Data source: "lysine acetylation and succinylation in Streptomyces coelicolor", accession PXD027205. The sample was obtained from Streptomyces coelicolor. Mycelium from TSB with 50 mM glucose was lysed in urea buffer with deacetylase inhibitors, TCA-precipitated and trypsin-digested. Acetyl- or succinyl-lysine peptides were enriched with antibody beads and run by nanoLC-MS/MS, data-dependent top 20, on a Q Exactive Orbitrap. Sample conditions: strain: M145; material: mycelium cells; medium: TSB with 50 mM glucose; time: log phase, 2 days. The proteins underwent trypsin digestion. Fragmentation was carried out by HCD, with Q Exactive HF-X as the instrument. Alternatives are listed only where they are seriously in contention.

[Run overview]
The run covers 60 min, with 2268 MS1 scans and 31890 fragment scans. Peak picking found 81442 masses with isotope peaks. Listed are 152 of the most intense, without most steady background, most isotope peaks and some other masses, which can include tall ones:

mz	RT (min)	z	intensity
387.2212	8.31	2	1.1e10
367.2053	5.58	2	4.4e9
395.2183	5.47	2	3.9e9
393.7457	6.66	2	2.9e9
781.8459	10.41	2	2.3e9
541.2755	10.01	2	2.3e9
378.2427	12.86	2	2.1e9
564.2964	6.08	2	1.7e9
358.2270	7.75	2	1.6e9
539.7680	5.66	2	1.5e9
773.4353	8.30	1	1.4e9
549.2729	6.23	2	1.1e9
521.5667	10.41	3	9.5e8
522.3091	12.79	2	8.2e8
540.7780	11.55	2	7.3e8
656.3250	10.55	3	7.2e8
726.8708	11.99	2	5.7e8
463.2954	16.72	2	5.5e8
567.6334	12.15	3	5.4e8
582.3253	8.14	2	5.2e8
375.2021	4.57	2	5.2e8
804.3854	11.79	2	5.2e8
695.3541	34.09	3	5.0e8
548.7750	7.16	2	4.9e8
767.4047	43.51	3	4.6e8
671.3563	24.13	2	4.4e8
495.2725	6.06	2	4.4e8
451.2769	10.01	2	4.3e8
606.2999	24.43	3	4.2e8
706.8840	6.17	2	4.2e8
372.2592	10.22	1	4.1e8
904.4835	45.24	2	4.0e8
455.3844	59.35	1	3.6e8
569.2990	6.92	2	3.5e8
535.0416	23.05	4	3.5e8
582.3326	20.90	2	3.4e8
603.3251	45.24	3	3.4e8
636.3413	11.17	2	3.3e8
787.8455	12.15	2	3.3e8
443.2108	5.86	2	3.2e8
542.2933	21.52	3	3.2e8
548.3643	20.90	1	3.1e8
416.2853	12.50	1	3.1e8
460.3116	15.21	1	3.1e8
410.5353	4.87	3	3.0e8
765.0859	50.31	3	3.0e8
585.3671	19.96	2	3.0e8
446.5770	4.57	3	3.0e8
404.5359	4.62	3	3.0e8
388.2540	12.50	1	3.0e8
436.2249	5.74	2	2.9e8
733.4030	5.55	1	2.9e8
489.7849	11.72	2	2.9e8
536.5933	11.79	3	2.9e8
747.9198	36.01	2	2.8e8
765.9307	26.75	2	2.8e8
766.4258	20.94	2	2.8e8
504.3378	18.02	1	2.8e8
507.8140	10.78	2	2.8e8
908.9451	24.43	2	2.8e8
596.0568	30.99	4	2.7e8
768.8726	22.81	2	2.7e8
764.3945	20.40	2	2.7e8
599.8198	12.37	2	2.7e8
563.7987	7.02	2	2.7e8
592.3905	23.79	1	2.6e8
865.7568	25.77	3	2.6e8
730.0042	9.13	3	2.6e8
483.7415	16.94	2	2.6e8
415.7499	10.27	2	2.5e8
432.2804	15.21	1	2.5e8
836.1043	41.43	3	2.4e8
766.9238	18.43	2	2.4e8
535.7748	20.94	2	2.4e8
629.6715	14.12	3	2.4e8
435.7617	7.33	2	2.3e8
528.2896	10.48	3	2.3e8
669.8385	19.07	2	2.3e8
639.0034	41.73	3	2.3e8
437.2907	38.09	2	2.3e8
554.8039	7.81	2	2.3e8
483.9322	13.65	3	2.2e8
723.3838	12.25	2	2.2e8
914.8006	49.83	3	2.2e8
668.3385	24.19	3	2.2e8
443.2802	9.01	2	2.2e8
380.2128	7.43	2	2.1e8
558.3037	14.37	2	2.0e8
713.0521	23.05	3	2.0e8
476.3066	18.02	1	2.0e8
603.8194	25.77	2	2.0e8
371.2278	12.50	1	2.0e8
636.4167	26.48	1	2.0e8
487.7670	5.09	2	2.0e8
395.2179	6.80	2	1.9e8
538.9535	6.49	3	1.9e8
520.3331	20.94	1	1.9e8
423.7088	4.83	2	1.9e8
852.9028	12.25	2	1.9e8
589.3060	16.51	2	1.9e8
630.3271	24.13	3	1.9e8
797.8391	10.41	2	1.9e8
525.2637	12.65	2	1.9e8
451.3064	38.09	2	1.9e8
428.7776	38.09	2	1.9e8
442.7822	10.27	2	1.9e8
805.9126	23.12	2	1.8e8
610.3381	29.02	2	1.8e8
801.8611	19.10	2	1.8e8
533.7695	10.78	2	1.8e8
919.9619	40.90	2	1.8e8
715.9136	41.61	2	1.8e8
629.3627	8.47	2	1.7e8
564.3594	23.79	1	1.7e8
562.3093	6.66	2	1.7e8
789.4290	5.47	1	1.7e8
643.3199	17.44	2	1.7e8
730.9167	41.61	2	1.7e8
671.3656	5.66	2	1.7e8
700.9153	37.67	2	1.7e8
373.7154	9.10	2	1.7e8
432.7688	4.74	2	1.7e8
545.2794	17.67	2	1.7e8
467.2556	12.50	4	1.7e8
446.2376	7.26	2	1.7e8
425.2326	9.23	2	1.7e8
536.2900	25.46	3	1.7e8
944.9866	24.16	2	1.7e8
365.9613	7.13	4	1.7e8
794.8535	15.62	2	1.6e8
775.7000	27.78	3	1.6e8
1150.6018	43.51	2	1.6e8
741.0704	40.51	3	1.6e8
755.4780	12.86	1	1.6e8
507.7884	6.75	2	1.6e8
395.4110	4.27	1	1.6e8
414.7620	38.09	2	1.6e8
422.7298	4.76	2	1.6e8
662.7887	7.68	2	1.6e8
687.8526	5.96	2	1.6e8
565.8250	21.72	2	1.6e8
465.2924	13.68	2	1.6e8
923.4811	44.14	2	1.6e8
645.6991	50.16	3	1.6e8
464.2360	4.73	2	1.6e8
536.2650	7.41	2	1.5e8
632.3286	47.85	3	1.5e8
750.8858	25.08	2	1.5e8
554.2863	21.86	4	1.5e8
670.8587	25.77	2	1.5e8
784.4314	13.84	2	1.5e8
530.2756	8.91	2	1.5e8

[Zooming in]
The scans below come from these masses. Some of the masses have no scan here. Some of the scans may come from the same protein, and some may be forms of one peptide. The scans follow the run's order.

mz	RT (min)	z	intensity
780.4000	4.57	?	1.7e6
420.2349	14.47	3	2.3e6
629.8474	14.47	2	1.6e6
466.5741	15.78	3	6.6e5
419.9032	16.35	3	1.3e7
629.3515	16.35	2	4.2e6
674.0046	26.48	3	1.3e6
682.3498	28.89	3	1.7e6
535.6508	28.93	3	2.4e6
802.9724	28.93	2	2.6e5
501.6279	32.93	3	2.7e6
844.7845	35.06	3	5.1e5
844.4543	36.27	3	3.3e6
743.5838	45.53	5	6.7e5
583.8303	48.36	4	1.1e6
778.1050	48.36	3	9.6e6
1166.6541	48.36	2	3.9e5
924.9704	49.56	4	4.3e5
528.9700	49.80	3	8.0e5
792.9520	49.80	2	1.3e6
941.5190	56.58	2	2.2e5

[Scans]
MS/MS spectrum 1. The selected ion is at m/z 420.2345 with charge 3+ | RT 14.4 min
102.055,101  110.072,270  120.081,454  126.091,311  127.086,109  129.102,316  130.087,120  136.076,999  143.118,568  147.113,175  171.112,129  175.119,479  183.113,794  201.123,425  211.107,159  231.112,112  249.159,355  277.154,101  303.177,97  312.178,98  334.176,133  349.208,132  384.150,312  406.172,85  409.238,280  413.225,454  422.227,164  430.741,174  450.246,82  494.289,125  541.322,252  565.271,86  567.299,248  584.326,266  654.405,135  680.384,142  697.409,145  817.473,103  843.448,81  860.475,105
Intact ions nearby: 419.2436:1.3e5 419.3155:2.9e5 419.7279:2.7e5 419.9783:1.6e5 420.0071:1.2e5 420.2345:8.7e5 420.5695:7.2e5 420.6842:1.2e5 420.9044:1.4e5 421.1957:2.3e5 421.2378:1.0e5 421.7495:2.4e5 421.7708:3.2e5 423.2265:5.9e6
Marked peaks:
y1 +R 175.119
y2 +H 312.178
y3 +T 413.225
y4 +K(+43.01) 584.326
y5 +L 697.409
y5^2 349.208
y6 +Y 860.475
y6^2 430.741
y4-NH3 567.299
y5-NH3 680.384
y6-NH3 843.448
y6-NH3^2 422.227
b2-H2O 211.107
a1 102.055
a2 201.123
internal GL-CO 143.118
internal GL 171.112
internal LY-CO 249.159
internal LY 277.154
internal GLY 334.176
immonium H 110.072
immonium Y 136.076
Leading candidate: EVGLYLK(+43.01)THR
Confidence in the match: high
Next best: -
Source protein: Esterase (SCO7057, Q9FC27)

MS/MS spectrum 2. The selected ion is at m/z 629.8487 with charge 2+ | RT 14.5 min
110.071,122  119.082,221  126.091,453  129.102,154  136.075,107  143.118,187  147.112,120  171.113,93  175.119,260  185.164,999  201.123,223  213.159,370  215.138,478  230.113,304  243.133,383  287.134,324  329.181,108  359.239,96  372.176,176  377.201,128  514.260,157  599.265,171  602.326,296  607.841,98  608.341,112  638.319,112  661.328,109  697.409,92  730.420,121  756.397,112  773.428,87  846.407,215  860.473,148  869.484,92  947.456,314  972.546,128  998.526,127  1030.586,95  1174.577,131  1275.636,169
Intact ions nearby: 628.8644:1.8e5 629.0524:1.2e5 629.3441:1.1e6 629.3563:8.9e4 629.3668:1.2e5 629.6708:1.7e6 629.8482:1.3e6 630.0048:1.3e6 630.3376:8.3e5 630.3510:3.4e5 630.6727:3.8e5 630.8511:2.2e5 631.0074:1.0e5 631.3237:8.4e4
Marked peaks:
y1 +R 175.119
y5 697.409
y6 +Y 860.473
y8 +GL 1030.586
a2 201.123
immonium H 110.071
immonium Y 136.075
Leading candidate: EVGLYLK(+43.01)THR
Confidence in the match: very low
Next best: -
Source protein: Esterase (SCO7057, Q9FC27), if the peptide is right

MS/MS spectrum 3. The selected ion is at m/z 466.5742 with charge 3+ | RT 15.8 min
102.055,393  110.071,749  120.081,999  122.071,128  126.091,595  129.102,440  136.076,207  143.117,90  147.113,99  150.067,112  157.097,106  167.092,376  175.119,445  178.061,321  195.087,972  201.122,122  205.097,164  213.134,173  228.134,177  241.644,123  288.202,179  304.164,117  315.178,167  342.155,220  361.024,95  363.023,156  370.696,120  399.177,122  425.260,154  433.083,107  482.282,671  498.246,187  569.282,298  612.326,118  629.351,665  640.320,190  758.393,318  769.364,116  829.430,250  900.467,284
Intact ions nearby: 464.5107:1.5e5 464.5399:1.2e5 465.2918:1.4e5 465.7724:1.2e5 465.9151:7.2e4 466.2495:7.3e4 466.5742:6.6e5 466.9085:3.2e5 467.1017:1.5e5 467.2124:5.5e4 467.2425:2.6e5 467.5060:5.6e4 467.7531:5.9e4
Marked peaks:
y1 +R 175.119
y2 +I 288.202
y3 +H 425.260
y3^2 213.134
y4 +G 482.282
y4^2 241.644
y5 +F 629.351
y5^2 315.178
y6 +E 758.393
y7 +A 829.430
y8 +A 900.467
b2 +GH 195.087
b3 +F 342.155
b4 +G 399.177
b5 +V 498.246
b6 +A 569.282
b7 +A 640.320
b8 +E 769.364
y5-NH3 612.326
y6-H2O^2 370.696
a2 167.092
internal GV-CO 129.102
internal GV 157.097
internal FG 205.097
internal GVA 228.134
internal FGV 304.164
immonium E 102.055
immonium H 110.071
immonium F 120.081
Leading candidate: GHFGVAAEFGHIR
Confidence in the match: very high
Next best: -
Source protein: Glucokinase (glkA, P0A4E1)

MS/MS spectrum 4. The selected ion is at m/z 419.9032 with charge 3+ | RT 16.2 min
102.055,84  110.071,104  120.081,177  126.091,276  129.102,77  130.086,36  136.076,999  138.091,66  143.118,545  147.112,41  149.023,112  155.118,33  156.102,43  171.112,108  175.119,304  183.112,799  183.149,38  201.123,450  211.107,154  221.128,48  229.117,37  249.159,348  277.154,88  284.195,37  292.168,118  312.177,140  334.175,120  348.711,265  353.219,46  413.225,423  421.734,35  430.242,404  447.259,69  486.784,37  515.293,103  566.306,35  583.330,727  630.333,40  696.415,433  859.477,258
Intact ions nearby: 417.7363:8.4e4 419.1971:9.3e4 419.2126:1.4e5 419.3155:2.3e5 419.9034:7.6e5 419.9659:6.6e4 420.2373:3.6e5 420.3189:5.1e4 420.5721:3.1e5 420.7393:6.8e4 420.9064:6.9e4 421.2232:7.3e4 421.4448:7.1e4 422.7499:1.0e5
Against scan 1, this peptide measures about 0.99 Da lighter. Recurring here: scan 1's y1, y2 and y3. Shifted by that mass, divided by the ion's charge: scan 1's y4 to 583.330, y5 to 696.415, y5^2 to 348.711, y6 to 859.477, y6^2 to 430.242.
Marked peaks:
y1 +R 175.119
y2 +H 312.177
y3 +T 413.225
y4 +K(+42.01) 583.330
y4^2 292.168
y5 +L 696.415
y5^2 348.711
y6 +Y 859.477
y6^2 430.242
y7^2 +L 486.784
y8^2 +G 515.293
b2 +EV 229.117
y4-NH3 566.306
b2-H2O 211.107
a1 102.055
a2 201.123
internal GL 171.112
internal LY-CO 249.159
internal LY 277.154
internal LK(+42.01) 284.195
internal GLY 334.175
internal YLK(+42.01) 447.259
immonium H 110.071
immonium K(ac)-NH3 126.091
immonium Y 136.076
immonium K(ac) 143.118
Leading candidate: EVGLYLK(+42.01)THR
Confidence in the match: very high
Next best: -
Source protein: Esterase (SCO7057, Q9FC27)

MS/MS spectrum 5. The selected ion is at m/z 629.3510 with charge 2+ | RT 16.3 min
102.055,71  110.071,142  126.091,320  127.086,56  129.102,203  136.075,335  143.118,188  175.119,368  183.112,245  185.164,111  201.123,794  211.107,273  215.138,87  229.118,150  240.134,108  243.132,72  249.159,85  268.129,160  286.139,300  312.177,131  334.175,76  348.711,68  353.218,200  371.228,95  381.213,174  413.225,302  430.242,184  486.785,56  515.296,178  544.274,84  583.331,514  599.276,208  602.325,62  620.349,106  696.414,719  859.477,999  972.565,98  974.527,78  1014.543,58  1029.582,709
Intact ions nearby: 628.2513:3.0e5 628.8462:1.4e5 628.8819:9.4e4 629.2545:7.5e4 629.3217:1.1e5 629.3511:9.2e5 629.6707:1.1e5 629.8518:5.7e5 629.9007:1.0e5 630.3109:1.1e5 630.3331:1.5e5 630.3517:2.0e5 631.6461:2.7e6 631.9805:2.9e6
The same neutral mass as scan 4, in a different charge state and at about the same time. Shared peaks include scan 4's y3, y4, y5, y5^2, y6, y6^2, y7^2 and y8^2.
Marked peaks:
y1 +R 175.119
y2 +H 312.177
y3 +T 413.225
y4 +K(+42.01) 583.331
y5 +L 696.414
y5^2 348.711
y6 +Y 859.477
y6^2 430.242
y7 +L 972.565
y7^2 486.785
y8 +G 1029.582
y8^2 515.296
b2 +EV 229.118
b3 +G 286.139
b2-H2O 211.107
b3-H2O 268.129
b4-H2O 381.213
b5-H2O 544.274
a1 102.055
a2 201.123
prec-H2O^2 620.349
internal GLY 334.175
immonium H 110.071
immonium K(ac)-NH3 126.091
immonium Y 136.075
immonium K(ac) 143.118
Leading candidate: EVGLYLK(+42.01)THR
Confidence in the match: very high
Next best: -
Source protein: Esterase (SCO7057, Q9FC27)

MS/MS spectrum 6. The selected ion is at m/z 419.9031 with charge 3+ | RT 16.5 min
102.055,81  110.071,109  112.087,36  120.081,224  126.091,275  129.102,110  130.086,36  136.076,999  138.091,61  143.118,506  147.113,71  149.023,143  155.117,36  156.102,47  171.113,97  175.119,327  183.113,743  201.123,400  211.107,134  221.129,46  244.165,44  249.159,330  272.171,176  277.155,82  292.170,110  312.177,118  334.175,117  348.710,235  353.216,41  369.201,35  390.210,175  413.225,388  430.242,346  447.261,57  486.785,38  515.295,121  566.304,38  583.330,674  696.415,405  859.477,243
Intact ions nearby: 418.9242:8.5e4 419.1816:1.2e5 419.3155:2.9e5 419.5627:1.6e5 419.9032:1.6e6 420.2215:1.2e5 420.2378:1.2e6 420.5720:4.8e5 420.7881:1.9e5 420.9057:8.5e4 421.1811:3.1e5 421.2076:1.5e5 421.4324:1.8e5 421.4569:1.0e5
Same neutral mass as scan 5, in a different charge state and at about the same time. The peaks in common include that scan's y3, y4, y5, y5^2, y6, y6^2, y7^2 and y8^2.
Marked peaks:
y1 +R 175.119
y2 +H 312.177
y3 +T 413.225
y4 +K(+42.01) 583.330
y4^2 292.170
y5 +L 696.415
y5^2 348.710
y6 +Y 859.477
y6^2 430.242
y7^2 +L 486.785
y8^2 +G 515.295
y4-NH3 566.304
b2-H2O 211.107
a1 102.055
a2 201.123
internal GL 171.113
internal LY-CO 249.159
internal LY 277.155
internal GLY 334.175
internal YLK(+42.01) 447.261
immonium H 110.071
immonium R-NH3 112.087
immonium K(ac)-NH3 126.091
immonium Y 136.076
immonium K(ac) 143.118
Leading candidate: EVGLYLK(+42.01)THR
Confidence in the match: very high
Next best: -
Source protein: Esterase (SCO7057, Q9FC27)

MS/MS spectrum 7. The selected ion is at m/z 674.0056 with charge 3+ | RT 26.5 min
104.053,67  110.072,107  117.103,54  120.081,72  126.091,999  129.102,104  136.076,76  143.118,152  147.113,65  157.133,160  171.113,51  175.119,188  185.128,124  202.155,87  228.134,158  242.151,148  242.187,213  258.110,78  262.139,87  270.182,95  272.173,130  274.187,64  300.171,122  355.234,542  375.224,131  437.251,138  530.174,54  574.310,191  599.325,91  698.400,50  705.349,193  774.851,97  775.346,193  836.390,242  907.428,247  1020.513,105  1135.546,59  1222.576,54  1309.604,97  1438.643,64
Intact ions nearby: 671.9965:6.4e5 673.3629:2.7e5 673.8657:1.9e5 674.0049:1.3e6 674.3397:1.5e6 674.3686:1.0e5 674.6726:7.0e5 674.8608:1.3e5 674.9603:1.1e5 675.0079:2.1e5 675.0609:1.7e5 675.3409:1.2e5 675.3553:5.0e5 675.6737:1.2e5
Marked peaks:
y1 +R 175.119
y2 +V 274.187
y3 +Y 437.251
y4 +H 574.310
y5 +M 705.349
y6 +M 836.390
y7 +A 907.428
y8 +L 1020.513
y9 +D 1135.546
y10 +S 1222.576
y11 +S 1309.604
y12 +E 1438.643
b2 +LA 185.128
b3 +K(+42.01) 355.234
y13-H2O^2 774.851
y13-NH3^2 775.346
a2 157.133
internal VQ 228.134
internal AK(+42.01) 242.151
internal K(+42.01)V-CO 242.187
internal QE 258.110
internal K(+42.01)V 270.182
immonium M 104.053
immonium H 110.072
immonium K(ac)-NH3 126.091
immonium Y 136.076
immonium K(ac) 143.118
Leading candidate: LAK(+42.01)VQESSDLAMMHYVR
Confidence in the match: very high
Next best: -
Source protein: UTP--glucose-1-phosphate uridylyltransferase (gtaB, Q9RKA6)

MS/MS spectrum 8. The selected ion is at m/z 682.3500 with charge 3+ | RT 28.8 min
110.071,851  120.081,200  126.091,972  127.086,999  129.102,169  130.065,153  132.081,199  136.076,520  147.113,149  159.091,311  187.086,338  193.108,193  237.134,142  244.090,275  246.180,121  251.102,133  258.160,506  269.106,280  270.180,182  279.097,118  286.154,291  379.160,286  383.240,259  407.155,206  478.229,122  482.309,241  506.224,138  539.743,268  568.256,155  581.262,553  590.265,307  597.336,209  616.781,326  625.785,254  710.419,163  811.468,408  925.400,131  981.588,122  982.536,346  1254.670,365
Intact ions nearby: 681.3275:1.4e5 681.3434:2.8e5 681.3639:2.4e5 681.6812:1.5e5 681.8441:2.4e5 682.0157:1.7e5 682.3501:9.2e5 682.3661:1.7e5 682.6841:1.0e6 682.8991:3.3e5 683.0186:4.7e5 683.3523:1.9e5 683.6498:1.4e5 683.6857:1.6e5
Marked peaks:
y1 +K 147.113
y2 +V 246.180
y3 +H 383.240
y4 +V 482.309
y5 +D 597.336
y6 +L 710.419
y7 +T 811.468
y11 1254.670
b2 +VW 286.154
y1-H2O 129.102
a2 258.160
internal GAD 244.090
internal GADY 407.155
immonium H 110.071
immonium K(ac)-NH3 126.091
immonium Y 136.076
immonium W 159.091
Leading candidate: VWGADYVGDTK(+42.01)TLDVHVK
Confidence in the match: very high
Next best: -
Source protein: Sensory transduction protein RegX3 (SCO4230, Q9L0R1)

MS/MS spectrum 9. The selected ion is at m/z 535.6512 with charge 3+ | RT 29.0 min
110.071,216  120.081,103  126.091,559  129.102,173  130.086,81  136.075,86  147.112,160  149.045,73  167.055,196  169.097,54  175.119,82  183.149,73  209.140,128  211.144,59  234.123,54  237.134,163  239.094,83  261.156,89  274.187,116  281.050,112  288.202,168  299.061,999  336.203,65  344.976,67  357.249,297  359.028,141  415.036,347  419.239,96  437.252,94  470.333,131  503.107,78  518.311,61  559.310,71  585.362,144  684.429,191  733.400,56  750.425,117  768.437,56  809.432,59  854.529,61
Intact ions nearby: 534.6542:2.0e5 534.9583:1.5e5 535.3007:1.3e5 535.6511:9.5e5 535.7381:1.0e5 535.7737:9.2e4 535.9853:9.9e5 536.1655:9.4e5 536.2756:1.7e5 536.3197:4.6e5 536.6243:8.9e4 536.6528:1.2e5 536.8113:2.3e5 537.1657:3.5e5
Marked peaks:
y1 +K 147.112
y3 +PL 357.249
y4 +L 470.333
y5 +D 585.362
y6 +V 684.429
y7 +K(+42.01) 854.529
b2 +HV 237.134
b3 +V 336.203
b4 +T 437.252
y1-H2O 129.102
y1-NH3 130.086
b4-H2O 419.239
b5-H2O 518.311
b8-H2O 733.400
a2 209.140
immonium H 110.071
immonium K(ac)-NH3 126.091
Leading candidate: HVVTVGGTK(+42.01)VDLPLK
Confidence in the match: very high
Next best: -
Source protein: Sensory transduction protein RegX3 (SCO4230, Q9L0R1)

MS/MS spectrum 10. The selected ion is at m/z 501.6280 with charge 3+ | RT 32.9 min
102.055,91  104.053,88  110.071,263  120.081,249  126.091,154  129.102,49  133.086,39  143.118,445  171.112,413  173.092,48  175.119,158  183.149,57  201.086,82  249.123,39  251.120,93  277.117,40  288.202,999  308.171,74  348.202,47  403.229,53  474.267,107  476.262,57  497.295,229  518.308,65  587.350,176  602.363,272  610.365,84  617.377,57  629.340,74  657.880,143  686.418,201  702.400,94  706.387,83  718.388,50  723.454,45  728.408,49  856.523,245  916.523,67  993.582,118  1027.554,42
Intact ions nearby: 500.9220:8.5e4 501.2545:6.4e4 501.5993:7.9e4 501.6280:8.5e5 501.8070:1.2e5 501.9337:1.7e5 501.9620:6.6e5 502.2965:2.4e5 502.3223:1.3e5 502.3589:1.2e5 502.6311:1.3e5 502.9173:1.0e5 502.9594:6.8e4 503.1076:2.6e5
Marked peaks:
y1 +R 175.119
y2 +L 288.202
y3 +D 403.229
y4 +A 474.267
y5 +L 587.350
y6 +V 686.418
y7 +K(+42.01) 856.523
y8 +H 993.582
y8^2 497.295
y10^2 +PL 602.363
y12^2 +AE 702.400
b2 +VA 171.112
b8 916.523
y11-H2O^2 657.880
b6-H2O 629.340
a2 143.118
internal AE-CO 173.092
internal AE 201.086
internal HK(+42.01) 308.171
internal PLH 348.202
internal PLHK(+42.01) 518.308
internal PLHK(+42.01)V 617.377
immonium E 102.055
immonium H 110.071
immonium K(ac)-NH3 126.091
Leading candidate: VAEPLHK(+42.01)VLADLR
Confidence in the match: very high
Next best: -
Source protein: Lyase (SCO2237, Q9ADI9)

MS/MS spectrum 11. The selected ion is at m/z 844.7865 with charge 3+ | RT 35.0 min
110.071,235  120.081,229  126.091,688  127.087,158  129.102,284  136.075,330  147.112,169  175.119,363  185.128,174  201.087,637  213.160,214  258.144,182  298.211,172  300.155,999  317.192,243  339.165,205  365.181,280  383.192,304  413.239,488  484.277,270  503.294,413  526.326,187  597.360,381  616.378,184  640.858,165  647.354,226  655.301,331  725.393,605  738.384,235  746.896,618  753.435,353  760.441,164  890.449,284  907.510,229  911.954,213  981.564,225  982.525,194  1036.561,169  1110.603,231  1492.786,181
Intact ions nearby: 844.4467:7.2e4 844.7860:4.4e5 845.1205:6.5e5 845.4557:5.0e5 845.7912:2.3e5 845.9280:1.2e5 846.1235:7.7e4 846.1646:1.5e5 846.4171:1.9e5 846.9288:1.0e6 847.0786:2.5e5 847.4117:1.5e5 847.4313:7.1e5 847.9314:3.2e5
Marked peaks:
y1 +R 175.119
y3 +AA 317.192
y5 +SV 503.294
y6 +I 616.378
y7 +H 753.435
y9 +GK(+43.01) 981.564
y10 +E 1110.603
y12^2 +GI 640.858
y14 +PD 1492.786
y14^2 746.896
y18^2 911.954
b2 +AE 201.087
b3 +V 300.155
b4 +L 413.239
b5 +L 526.326
b6 +A 597.360
y8-NH3 907.510
y14-NH3^2 738.384
internal LA 185.128
internal VL 213.160
internal SVA 258.144
internal LLA 298.211
internal PDGI 383.192
immonium H 110.071
Leading candidate: AEVLLALGDGTPDGIEGK(+43.01)HISVAAR
Confidence in the match: high
Next best: -
Source protein: Glucokinase (glkA, P0A4E1)

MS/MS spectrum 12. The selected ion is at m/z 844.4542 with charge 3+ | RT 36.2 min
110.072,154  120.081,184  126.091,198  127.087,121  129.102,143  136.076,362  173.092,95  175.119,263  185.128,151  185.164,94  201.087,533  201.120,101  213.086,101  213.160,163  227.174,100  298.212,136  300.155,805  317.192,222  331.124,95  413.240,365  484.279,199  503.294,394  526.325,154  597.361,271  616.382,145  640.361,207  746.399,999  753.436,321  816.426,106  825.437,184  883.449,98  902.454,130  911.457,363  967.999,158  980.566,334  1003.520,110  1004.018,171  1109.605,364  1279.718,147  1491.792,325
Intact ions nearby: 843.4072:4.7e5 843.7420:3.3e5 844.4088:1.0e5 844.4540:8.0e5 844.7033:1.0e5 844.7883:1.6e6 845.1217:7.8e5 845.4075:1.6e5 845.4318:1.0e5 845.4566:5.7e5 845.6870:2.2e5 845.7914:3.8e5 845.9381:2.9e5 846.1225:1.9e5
Against scan 11, this peptide measures about 1.00 Da lighter. Shared peaks include scan 11's b4, b5, b6, y1, y3, y5, y6 and y7. Shifted by that mass, divided by the ion's charge: scan 11's y9 to 980.566, y10 to 1109.605, y12^2 to 640.361, y14 to 1491.792, y14^2 to 746.399.
Marked peaks:
y1 +R 175.119
y3 +AA 317.192
y5 +SV 503.294
y6 +I 616.382
y7 +H 753.436
y9 +GK(+42.01) 980.566
y10 +E 1109.605
y12 +GI 1279.718
y12^2 640.361
y14 +PD 1491.792
y14^2 746.399
y16^2 +GT 825.437
y18^2 +GD 911.457
y19^2 +L 967.999
y20^2 +A 1003.520
b2 +AE 201.087
b3 +V 300.155
b4 +L 413.240
b5 +L 526.325
b6 +A 597.361
y16-H2O^2 816.426
y18-H2O^2 902.454
a2 173.092
internal LA 185.128
internal VL-CO 185.164
internal PD 213.086
internal VL 213.160
internal LL 227.174
internal LLA 298.212
internal GDGT 331.124
immonium H 110.072
immonium K(ac)-NH3 126.091
y20^2+i 1004.018
Leading candidate: AEVLLALGDGTPDGIEGK(+42.01)HISVAAR
Confidence in the match: very high
Next best: -
Source protein: Glucokinase (glkA, P0A4E1)

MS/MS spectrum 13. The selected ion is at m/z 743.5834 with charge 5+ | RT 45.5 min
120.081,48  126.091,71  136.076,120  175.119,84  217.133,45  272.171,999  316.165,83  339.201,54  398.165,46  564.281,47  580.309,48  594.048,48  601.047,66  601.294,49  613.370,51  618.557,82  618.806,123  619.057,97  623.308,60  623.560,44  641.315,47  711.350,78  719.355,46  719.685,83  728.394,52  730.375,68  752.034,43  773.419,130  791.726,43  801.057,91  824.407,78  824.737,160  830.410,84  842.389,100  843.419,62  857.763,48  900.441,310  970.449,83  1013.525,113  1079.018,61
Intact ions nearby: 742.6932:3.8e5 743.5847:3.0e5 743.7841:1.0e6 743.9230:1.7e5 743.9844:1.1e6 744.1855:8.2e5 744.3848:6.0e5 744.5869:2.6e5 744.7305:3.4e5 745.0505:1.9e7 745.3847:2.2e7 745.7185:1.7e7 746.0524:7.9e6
Marked peaks:
y1 +R 175.119
y2 +P 272.171
y5 +LID 613.370
y6 +D 728.394
y7 +D 843.419
y8 +G 900.441
y9 +L 1013.525
b4 398.165
b24^3 830.410
b21-NH3^2 1079.018
internal PFA 316.165
immonium F 120.081
immonium K(ac)-NH3 126.091
Leading candidate: QGDPK(+42.01)GLGHAVLC(+57.02)AAPHVGHEPFAVLLGDDLIDPR
Confidence in the match: high
Next best: -
Source protein: UTP--glucose-1-phosphate uridylyltransferase (gtaB, Q9RKA6)

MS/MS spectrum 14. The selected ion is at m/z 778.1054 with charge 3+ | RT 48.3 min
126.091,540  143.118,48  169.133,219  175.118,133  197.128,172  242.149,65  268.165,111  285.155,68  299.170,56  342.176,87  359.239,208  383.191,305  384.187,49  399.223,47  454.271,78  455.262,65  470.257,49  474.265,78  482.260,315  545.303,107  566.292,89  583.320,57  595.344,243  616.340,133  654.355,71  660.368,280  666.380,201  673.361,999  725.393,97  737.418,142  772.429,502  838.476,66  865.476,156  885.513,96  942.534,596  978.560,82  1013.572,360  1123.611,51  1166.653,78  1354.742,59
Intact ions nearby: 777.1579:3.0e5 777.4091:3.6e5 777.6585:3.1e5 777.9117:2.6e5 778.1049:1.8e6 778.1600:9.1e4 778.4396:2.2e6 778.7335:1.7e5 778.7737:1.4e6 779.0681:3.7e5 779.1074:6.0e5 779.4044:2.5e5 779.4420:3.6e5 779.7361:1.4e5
Marked peaks:
y1 +R 175.118
y3 +LA 359.239
y4 +D 474.265
y5 +A 545.303
y6 +A 616.340
y7 +G 673.361
y8 +V 772.429
y9 +L 885.513
y10 +G 942.534
y11 +A 1013.572
y14 +GNK(+42.01) 1354.742
b2 +PV 197.128
b3 +A 268.165
b4 +D 383.191
b5 +V 482.260
b6 +I 595.344
b7 +A 666.380
b8 +A 737.418
b9 +Q 865.476
b10 +L 978.560
b13^2 +GNK(+42.01) 660.368
y12-NH3 1166.653
a2 169.133
internal QL 242.149
internal NK(+42.01) 285.155
internal QLG 299.170
internal GNK(+42.01) 342.176
internal ADVI 399.223
internal LGNK(+42.01) 455.262
immonium K(ac)-NH3 126.091
immonium K(ac) 143.118
Leading candidate: PVADVIAAQLGNK(+42.01)AGLVGAADLAR
Confidence in the match: very high
Next best: -
Source protein: Glucokinase (glkA, P0A4E1)

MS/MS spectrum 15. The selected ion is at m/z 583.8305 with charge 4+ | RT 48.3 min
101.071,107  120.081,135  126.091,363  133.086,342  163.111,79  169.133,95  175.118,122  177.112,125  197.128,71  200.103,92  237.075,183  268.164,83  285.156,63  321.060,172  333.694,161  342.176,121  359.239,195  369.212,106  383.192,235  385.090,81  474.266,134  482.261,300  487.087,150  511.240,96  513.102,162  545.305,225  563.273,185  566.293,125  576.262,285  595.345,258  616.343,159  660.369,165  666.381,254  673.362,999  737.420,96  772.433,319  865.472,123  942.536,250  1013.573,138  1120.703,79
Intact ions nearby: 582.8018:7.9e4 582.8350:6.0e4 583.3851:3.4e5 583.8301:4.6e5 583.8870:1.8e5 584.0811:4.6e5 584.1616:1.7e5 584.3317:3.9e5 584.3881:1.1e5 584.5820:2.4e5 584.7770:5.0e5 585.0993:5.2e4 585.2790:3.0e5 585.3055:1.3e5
Same neutral mass as scan 14, in a different charge state and at about the same time. The peaks in common include that scan's y3, y4, y5, y6, y7, y8, y10 and y11.
Marked peaks:
y1 +R 175.118
y3 +LA 359.239
y4 +D 474.266
y5 +A 545.305
y6 +A 616.343
y7 +G 673.362
y8 +V 772.433
y10 +GL 942.536
y11 +A 1013.573
b2 +PV 197.128
b3 +A 268.164
b4 +D 383.192
b5 +V 482.261
b6 +I 595.345
b7 +A 666.381
b8 +A 737.420
b9 +Q 865.472
b13^2 660.369
a2 169.133
internal AQ 200.103
internal NK(+42.01) 285.156
internal GNK(+42.01) 342.176
immonium Q 101.071
immonium K(ac)-NH3 126.091
Leading candidate: PVADVIAAQLGNK(+42.01)AGLVGAADLAR
Confidence in the match: very high
Next best: -
Source protein: Glucokinase (glkA, P0A4E1)

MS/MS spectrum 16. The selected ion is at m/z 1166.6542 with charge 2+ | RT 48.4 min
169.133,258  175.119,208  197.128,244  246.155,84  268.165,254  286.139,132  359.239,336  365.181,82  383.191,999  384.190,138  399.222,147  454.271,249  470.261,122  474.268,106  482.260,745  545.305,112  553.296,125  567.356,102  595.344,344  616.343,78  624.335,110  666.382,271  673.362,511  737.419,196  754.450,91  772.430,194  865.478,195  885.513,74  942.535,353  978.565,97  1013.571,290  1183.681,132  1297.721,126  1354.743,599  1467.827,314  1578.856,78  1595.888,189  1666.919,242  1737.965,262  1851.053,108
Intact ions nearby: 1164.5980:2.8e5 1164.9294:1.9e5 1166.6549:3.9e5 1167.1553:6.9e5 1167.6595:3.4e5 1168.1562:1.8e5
The same neutral mass as scan 14, in a different charge state and at about the same time. Shared peaks include that scan's y5, y6, y7, y8, y9, y10, y11 and y14.
Marked peaks:
y1 +R 175.119
y2 +A 246.155
y3 +L 359.239
y4 +D 474.268
y5 +A 545.305
y6 +A 616.343
y7 +G 673.362
y8 +V 772.430
y9 +L 885.513
y10 +G 942.535
y11 +A 1013.571
y12 +K(+42.01) 1183.681
y13 +N 1297.721
y14 +G 1354.743
y15 +L 1467.827
y16 +Q 1595.888
y17 +A 1666.919
y18 +A 1737.965
y19 +I 1851.053
b2 +PV 197.128
b3 +A 268.165
b4 +D 383.191
b5 +V 482.260
b6 +I 595.344
b7 +A 666.382
b8 +A 737.419
b9 +Q 865.478
b10 +L 978.565
y16-NH3 1578.856
b4-H2O 365.181
a2 169.133
internal VAD 286.139
internal ADVI 399.222
Leading candidate: PVADVIAAQLGNK(+42.01)AGLVGAADLAR
Confidence in the match: very high
Next best: -
Source protein: Glucokinase (glkA, P0A4E1)

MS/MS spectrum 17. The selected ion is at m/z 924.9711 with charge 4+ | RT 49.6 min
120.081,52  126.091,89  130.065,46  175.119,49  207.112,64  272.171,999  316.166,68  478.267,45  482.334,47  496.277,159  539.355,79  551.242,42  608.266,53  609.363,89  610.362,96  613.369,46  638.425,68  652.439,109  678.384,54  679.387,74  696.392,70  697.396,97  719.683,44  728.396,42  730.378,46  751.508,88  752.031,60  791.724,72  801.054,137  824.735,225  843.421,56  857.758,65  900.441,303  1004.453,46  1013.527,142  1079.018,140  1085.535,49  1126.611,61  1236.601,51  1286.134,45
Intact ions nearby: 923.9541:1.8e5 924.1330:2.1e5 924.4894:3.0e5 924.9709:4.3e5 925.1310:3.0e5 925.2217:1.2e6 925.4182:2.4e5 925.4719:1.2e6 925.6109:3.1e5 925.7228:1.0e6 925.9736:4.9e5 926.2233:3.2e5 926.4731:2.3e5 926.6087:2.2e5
Against scan 13, this peptide measures about 17.03 Da lighter. Shared peaks include that scan's y1, y2, y5, y6, y7, y8 and y9. Moved by the same mass, divided by the ion's charge: that scan's b24^3 to 824.735.
Marked peaks:
y1 +R 175.119
y2 +P 272.171
y5 +LID 613.369
y6 +D 728.396
y7 +D 843.421
y8 +G 900.441
y9 +L 1013.527
y10 +L 1126.611
b5 551.242
b6 +G 608.266
b11 1085.535
b21^2 1079.018
b21^3 719.683
b22^3 +P 752.031
b23^3 +F 801.054
b24^2 +A 1236.601
b24^3 824.735
b25^2 +V 1286.134
b25^3 857.758
internal PFA 316.166
immonium F 120.081
immonium K(ac)-NH3 126.091
Leading candidate: (-17.03)-QGDPK(+42.01)GLGHAVLC(+57.02)AAPHVGHEPFAVLLGDDLIDPR
Confidence in the match: high
Next best: -
Source protein: UTP--glucose-1-phosphate uridylyltransferase (gtaB, Q9RKA6)

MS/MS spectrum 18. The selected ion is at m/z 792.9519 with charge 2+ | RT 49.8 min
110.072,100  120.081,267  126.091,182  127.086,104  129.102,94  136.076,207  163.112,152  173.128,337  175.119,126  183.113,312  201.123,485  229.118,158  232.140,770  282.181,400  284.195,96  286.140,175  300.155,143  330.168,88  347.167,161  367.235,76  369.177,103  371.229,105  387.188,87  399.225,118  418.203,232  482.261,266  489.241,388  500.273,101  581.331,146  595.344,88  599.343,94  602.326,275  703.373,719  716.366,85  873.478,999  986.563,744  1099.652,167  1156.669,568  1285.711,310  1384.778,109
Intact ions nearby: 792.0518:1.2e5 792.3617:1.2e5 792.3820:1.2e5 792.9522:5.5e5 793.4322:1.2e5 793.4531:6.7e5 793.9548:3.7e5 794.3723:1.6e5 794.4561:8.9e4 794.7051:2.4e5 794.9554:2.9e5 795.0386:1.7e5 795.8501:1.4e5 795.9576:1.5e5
Marked peaks:
y1 +R 175.119
y2 +G 232.140
y3 +D 347.167
y4 +A 418.203
y5 +A 489.241
y6 +I 602.326
y7 +T 703.373
y8 +K(+42.01) 873.478
y9 +I 986.563
y10 +L 1099.652
y11 +G 1156.669
y12 +E 1285.711
y13 +V 1384.778
b2 +VT 201.123
b6 599.343
b2-H2O 183.113
b3-H2O 282.181
b6-H2O 581.331
a2 173.128
internal VE 229.118
internal IK(+42.01) 284.195
internal VEG 286.140
internal EGL 300.155
internal TVE 330.168
internal TVEG 387.188
internal VEGL 399.225
immonium K(ac)-NH3 126.091
Leading candidate: VTVEGLIK(+42.01)TIAADGR
Confidence in the match: very high
Next best: -
Source protein: DNA polymerase I (polA, Q9S2K0)

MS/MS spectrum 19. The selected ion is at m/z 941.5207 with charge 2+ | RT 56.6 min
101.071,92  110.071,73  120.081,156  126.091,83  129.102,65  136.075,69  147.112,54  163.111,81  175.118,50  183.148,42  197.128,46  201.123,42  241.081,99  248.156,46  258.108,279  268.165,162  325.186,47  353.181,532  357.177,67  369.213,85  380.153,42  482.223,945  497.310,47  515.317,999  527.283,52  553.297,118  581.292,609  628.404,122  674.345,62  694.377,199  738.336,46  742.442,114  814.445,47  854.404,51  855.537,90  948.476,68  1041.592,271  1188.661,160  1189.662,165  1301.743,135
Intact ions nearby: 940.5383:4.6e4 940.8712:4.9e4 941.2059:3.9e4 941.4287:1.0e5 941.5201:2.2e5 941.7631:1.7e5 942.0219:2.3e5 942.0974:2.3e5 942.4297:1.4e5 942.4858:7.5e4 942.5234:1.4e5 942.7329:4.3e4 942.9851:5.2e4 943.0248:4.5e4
Marked peaks:
y1 +K 147.112
y4 +PK(+42.01)T 515.317
y5 +L 628.404
y6 +N 742.442
y9 +GEL 1041.592
y10 +F 1188.661
y11 +L 1301.743
b3 +(-17.03)-QLQ 353.181
b4 +E 482.223
b5 +V 581.292
b6 +L 694.377
y1-H2O 129.102
y4-H2O 497.310
a2 197.128
a3 325.186
a5 553.297
internal QE 258.108
internal PK(+42.01) 268.165
internal QEV 357.177
internal PK(+42.01)T 369.213
immonium Q 101.071
immonium F 120.081
immonium K(ac)-NH3 126.091
y10+i 1189.662
Leading candidate: (-17.03)-QLQEVLFGELNLPK(+42.01)TK
Confidence in the match: very high
Next best: -
Source protein: DNA polymerase I (polA, Q9S2K0)

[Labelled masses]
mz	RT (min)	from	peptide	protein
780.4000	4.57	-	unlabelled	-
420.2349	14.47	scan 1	EVGLYLK(+43.01)THR	Esterase (Q9FC27)
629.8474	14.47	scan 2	EVGLYLK(+43.01)THR (only a guess)	Esterase (Q9FC27), if the peptide is right
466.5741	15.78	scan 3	GHFGVAAEFGHIR	glkA
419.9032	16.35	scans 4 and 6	EVGLYLK(+42.01)THR	Esterase (Q9FC27)
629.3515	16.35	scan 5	EVGLYLK(+42.01)THR	Esterase (Q9FC27)
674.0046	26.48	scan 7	LAK(+42.01)VQESSDLAMMHYVR	gtaB
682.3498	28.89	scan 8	VWGADYVGDTK(+42.01)TLDVHVK	Sensory transduction protein RegX3 (Q9L0R1)
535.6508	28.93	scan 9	HVVTVGGTK(+42.01)VDLPLK	Sensory transduction protein RegX3 (Q9L0R1)
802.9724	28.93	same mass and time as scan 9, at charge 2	HVVTVGGTK(+42.01)VDLPLK	Sensory transduction protein RegX3 (Q9L0R1)
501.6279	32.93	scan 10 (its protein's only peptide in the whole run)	VAEPLHK(+42.01)VLADLR	Lyase (Q9ADI9) (rests on one peptide)
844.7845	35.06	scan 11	AEVLLALGDGTPDGIEGK(+43.01)HISVAAR	glkA
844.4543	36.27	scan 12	AEVLLALGDGTPDGIEGK(+42.01)HISVAAR	glkA
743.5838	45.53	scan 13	QGDPK(+42.01)GLGHAVLC(+57.02)AAPHVGHEPFAVLLGDDLIDPR	gtaB
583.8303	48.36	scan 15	PVADVIAAQLGNK(+42.01)AGLVGAADLAR	glkA
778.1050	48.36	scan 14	PVADVIAAQLGNK(+42.01)AGLVGAADLAR	glkA
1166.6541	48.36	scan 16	PVADVIAAQLGNK(+42.01)AGLVGAADLAR	glkA
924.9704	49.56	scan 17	(-17.03)-QGDPK(+42.01)GLGHAVLC(+57.02)AAPHVGHEPFAVLLGDDLIDPR	gtaB
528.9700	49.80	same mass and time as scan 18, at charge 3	VTVEGLIK(+42.01)TIAADGR	polA
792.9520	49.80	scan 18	VTVEGLIK(+42.01)TIAADGR	polA
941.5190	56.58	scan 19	(-17.03)-QLQEVLFGELNLPK(+42.01)TK	polA

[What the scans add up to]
- Scans 3, 11, 12, 14, 15 and 16: 3 peptides of Glucokinase (glkA, P0A4E1). These scans cover residues 147-159, 199-223 and 288-311 of its 317 residues.
- Scans 7, 13 and 17: 2 peptides of UTP--glucose-1-phosphate uridylyltransferase (gtaB, Q9RKA6). These scans cover residues 91-142 of its 303 residues.
- Scans 8 and 9: 2 peptides of Sensory transduction protein RegX3 (SCO4230, Q9L0R1). These scans cover residues 139-153 and 178-195 of its 223 residues.
- Scans 18 and 19: 2 peptides of DNA polymerase I (polA, Q9S2K0). These scans cover residues 563-578 and 617-631 of its 907 residues.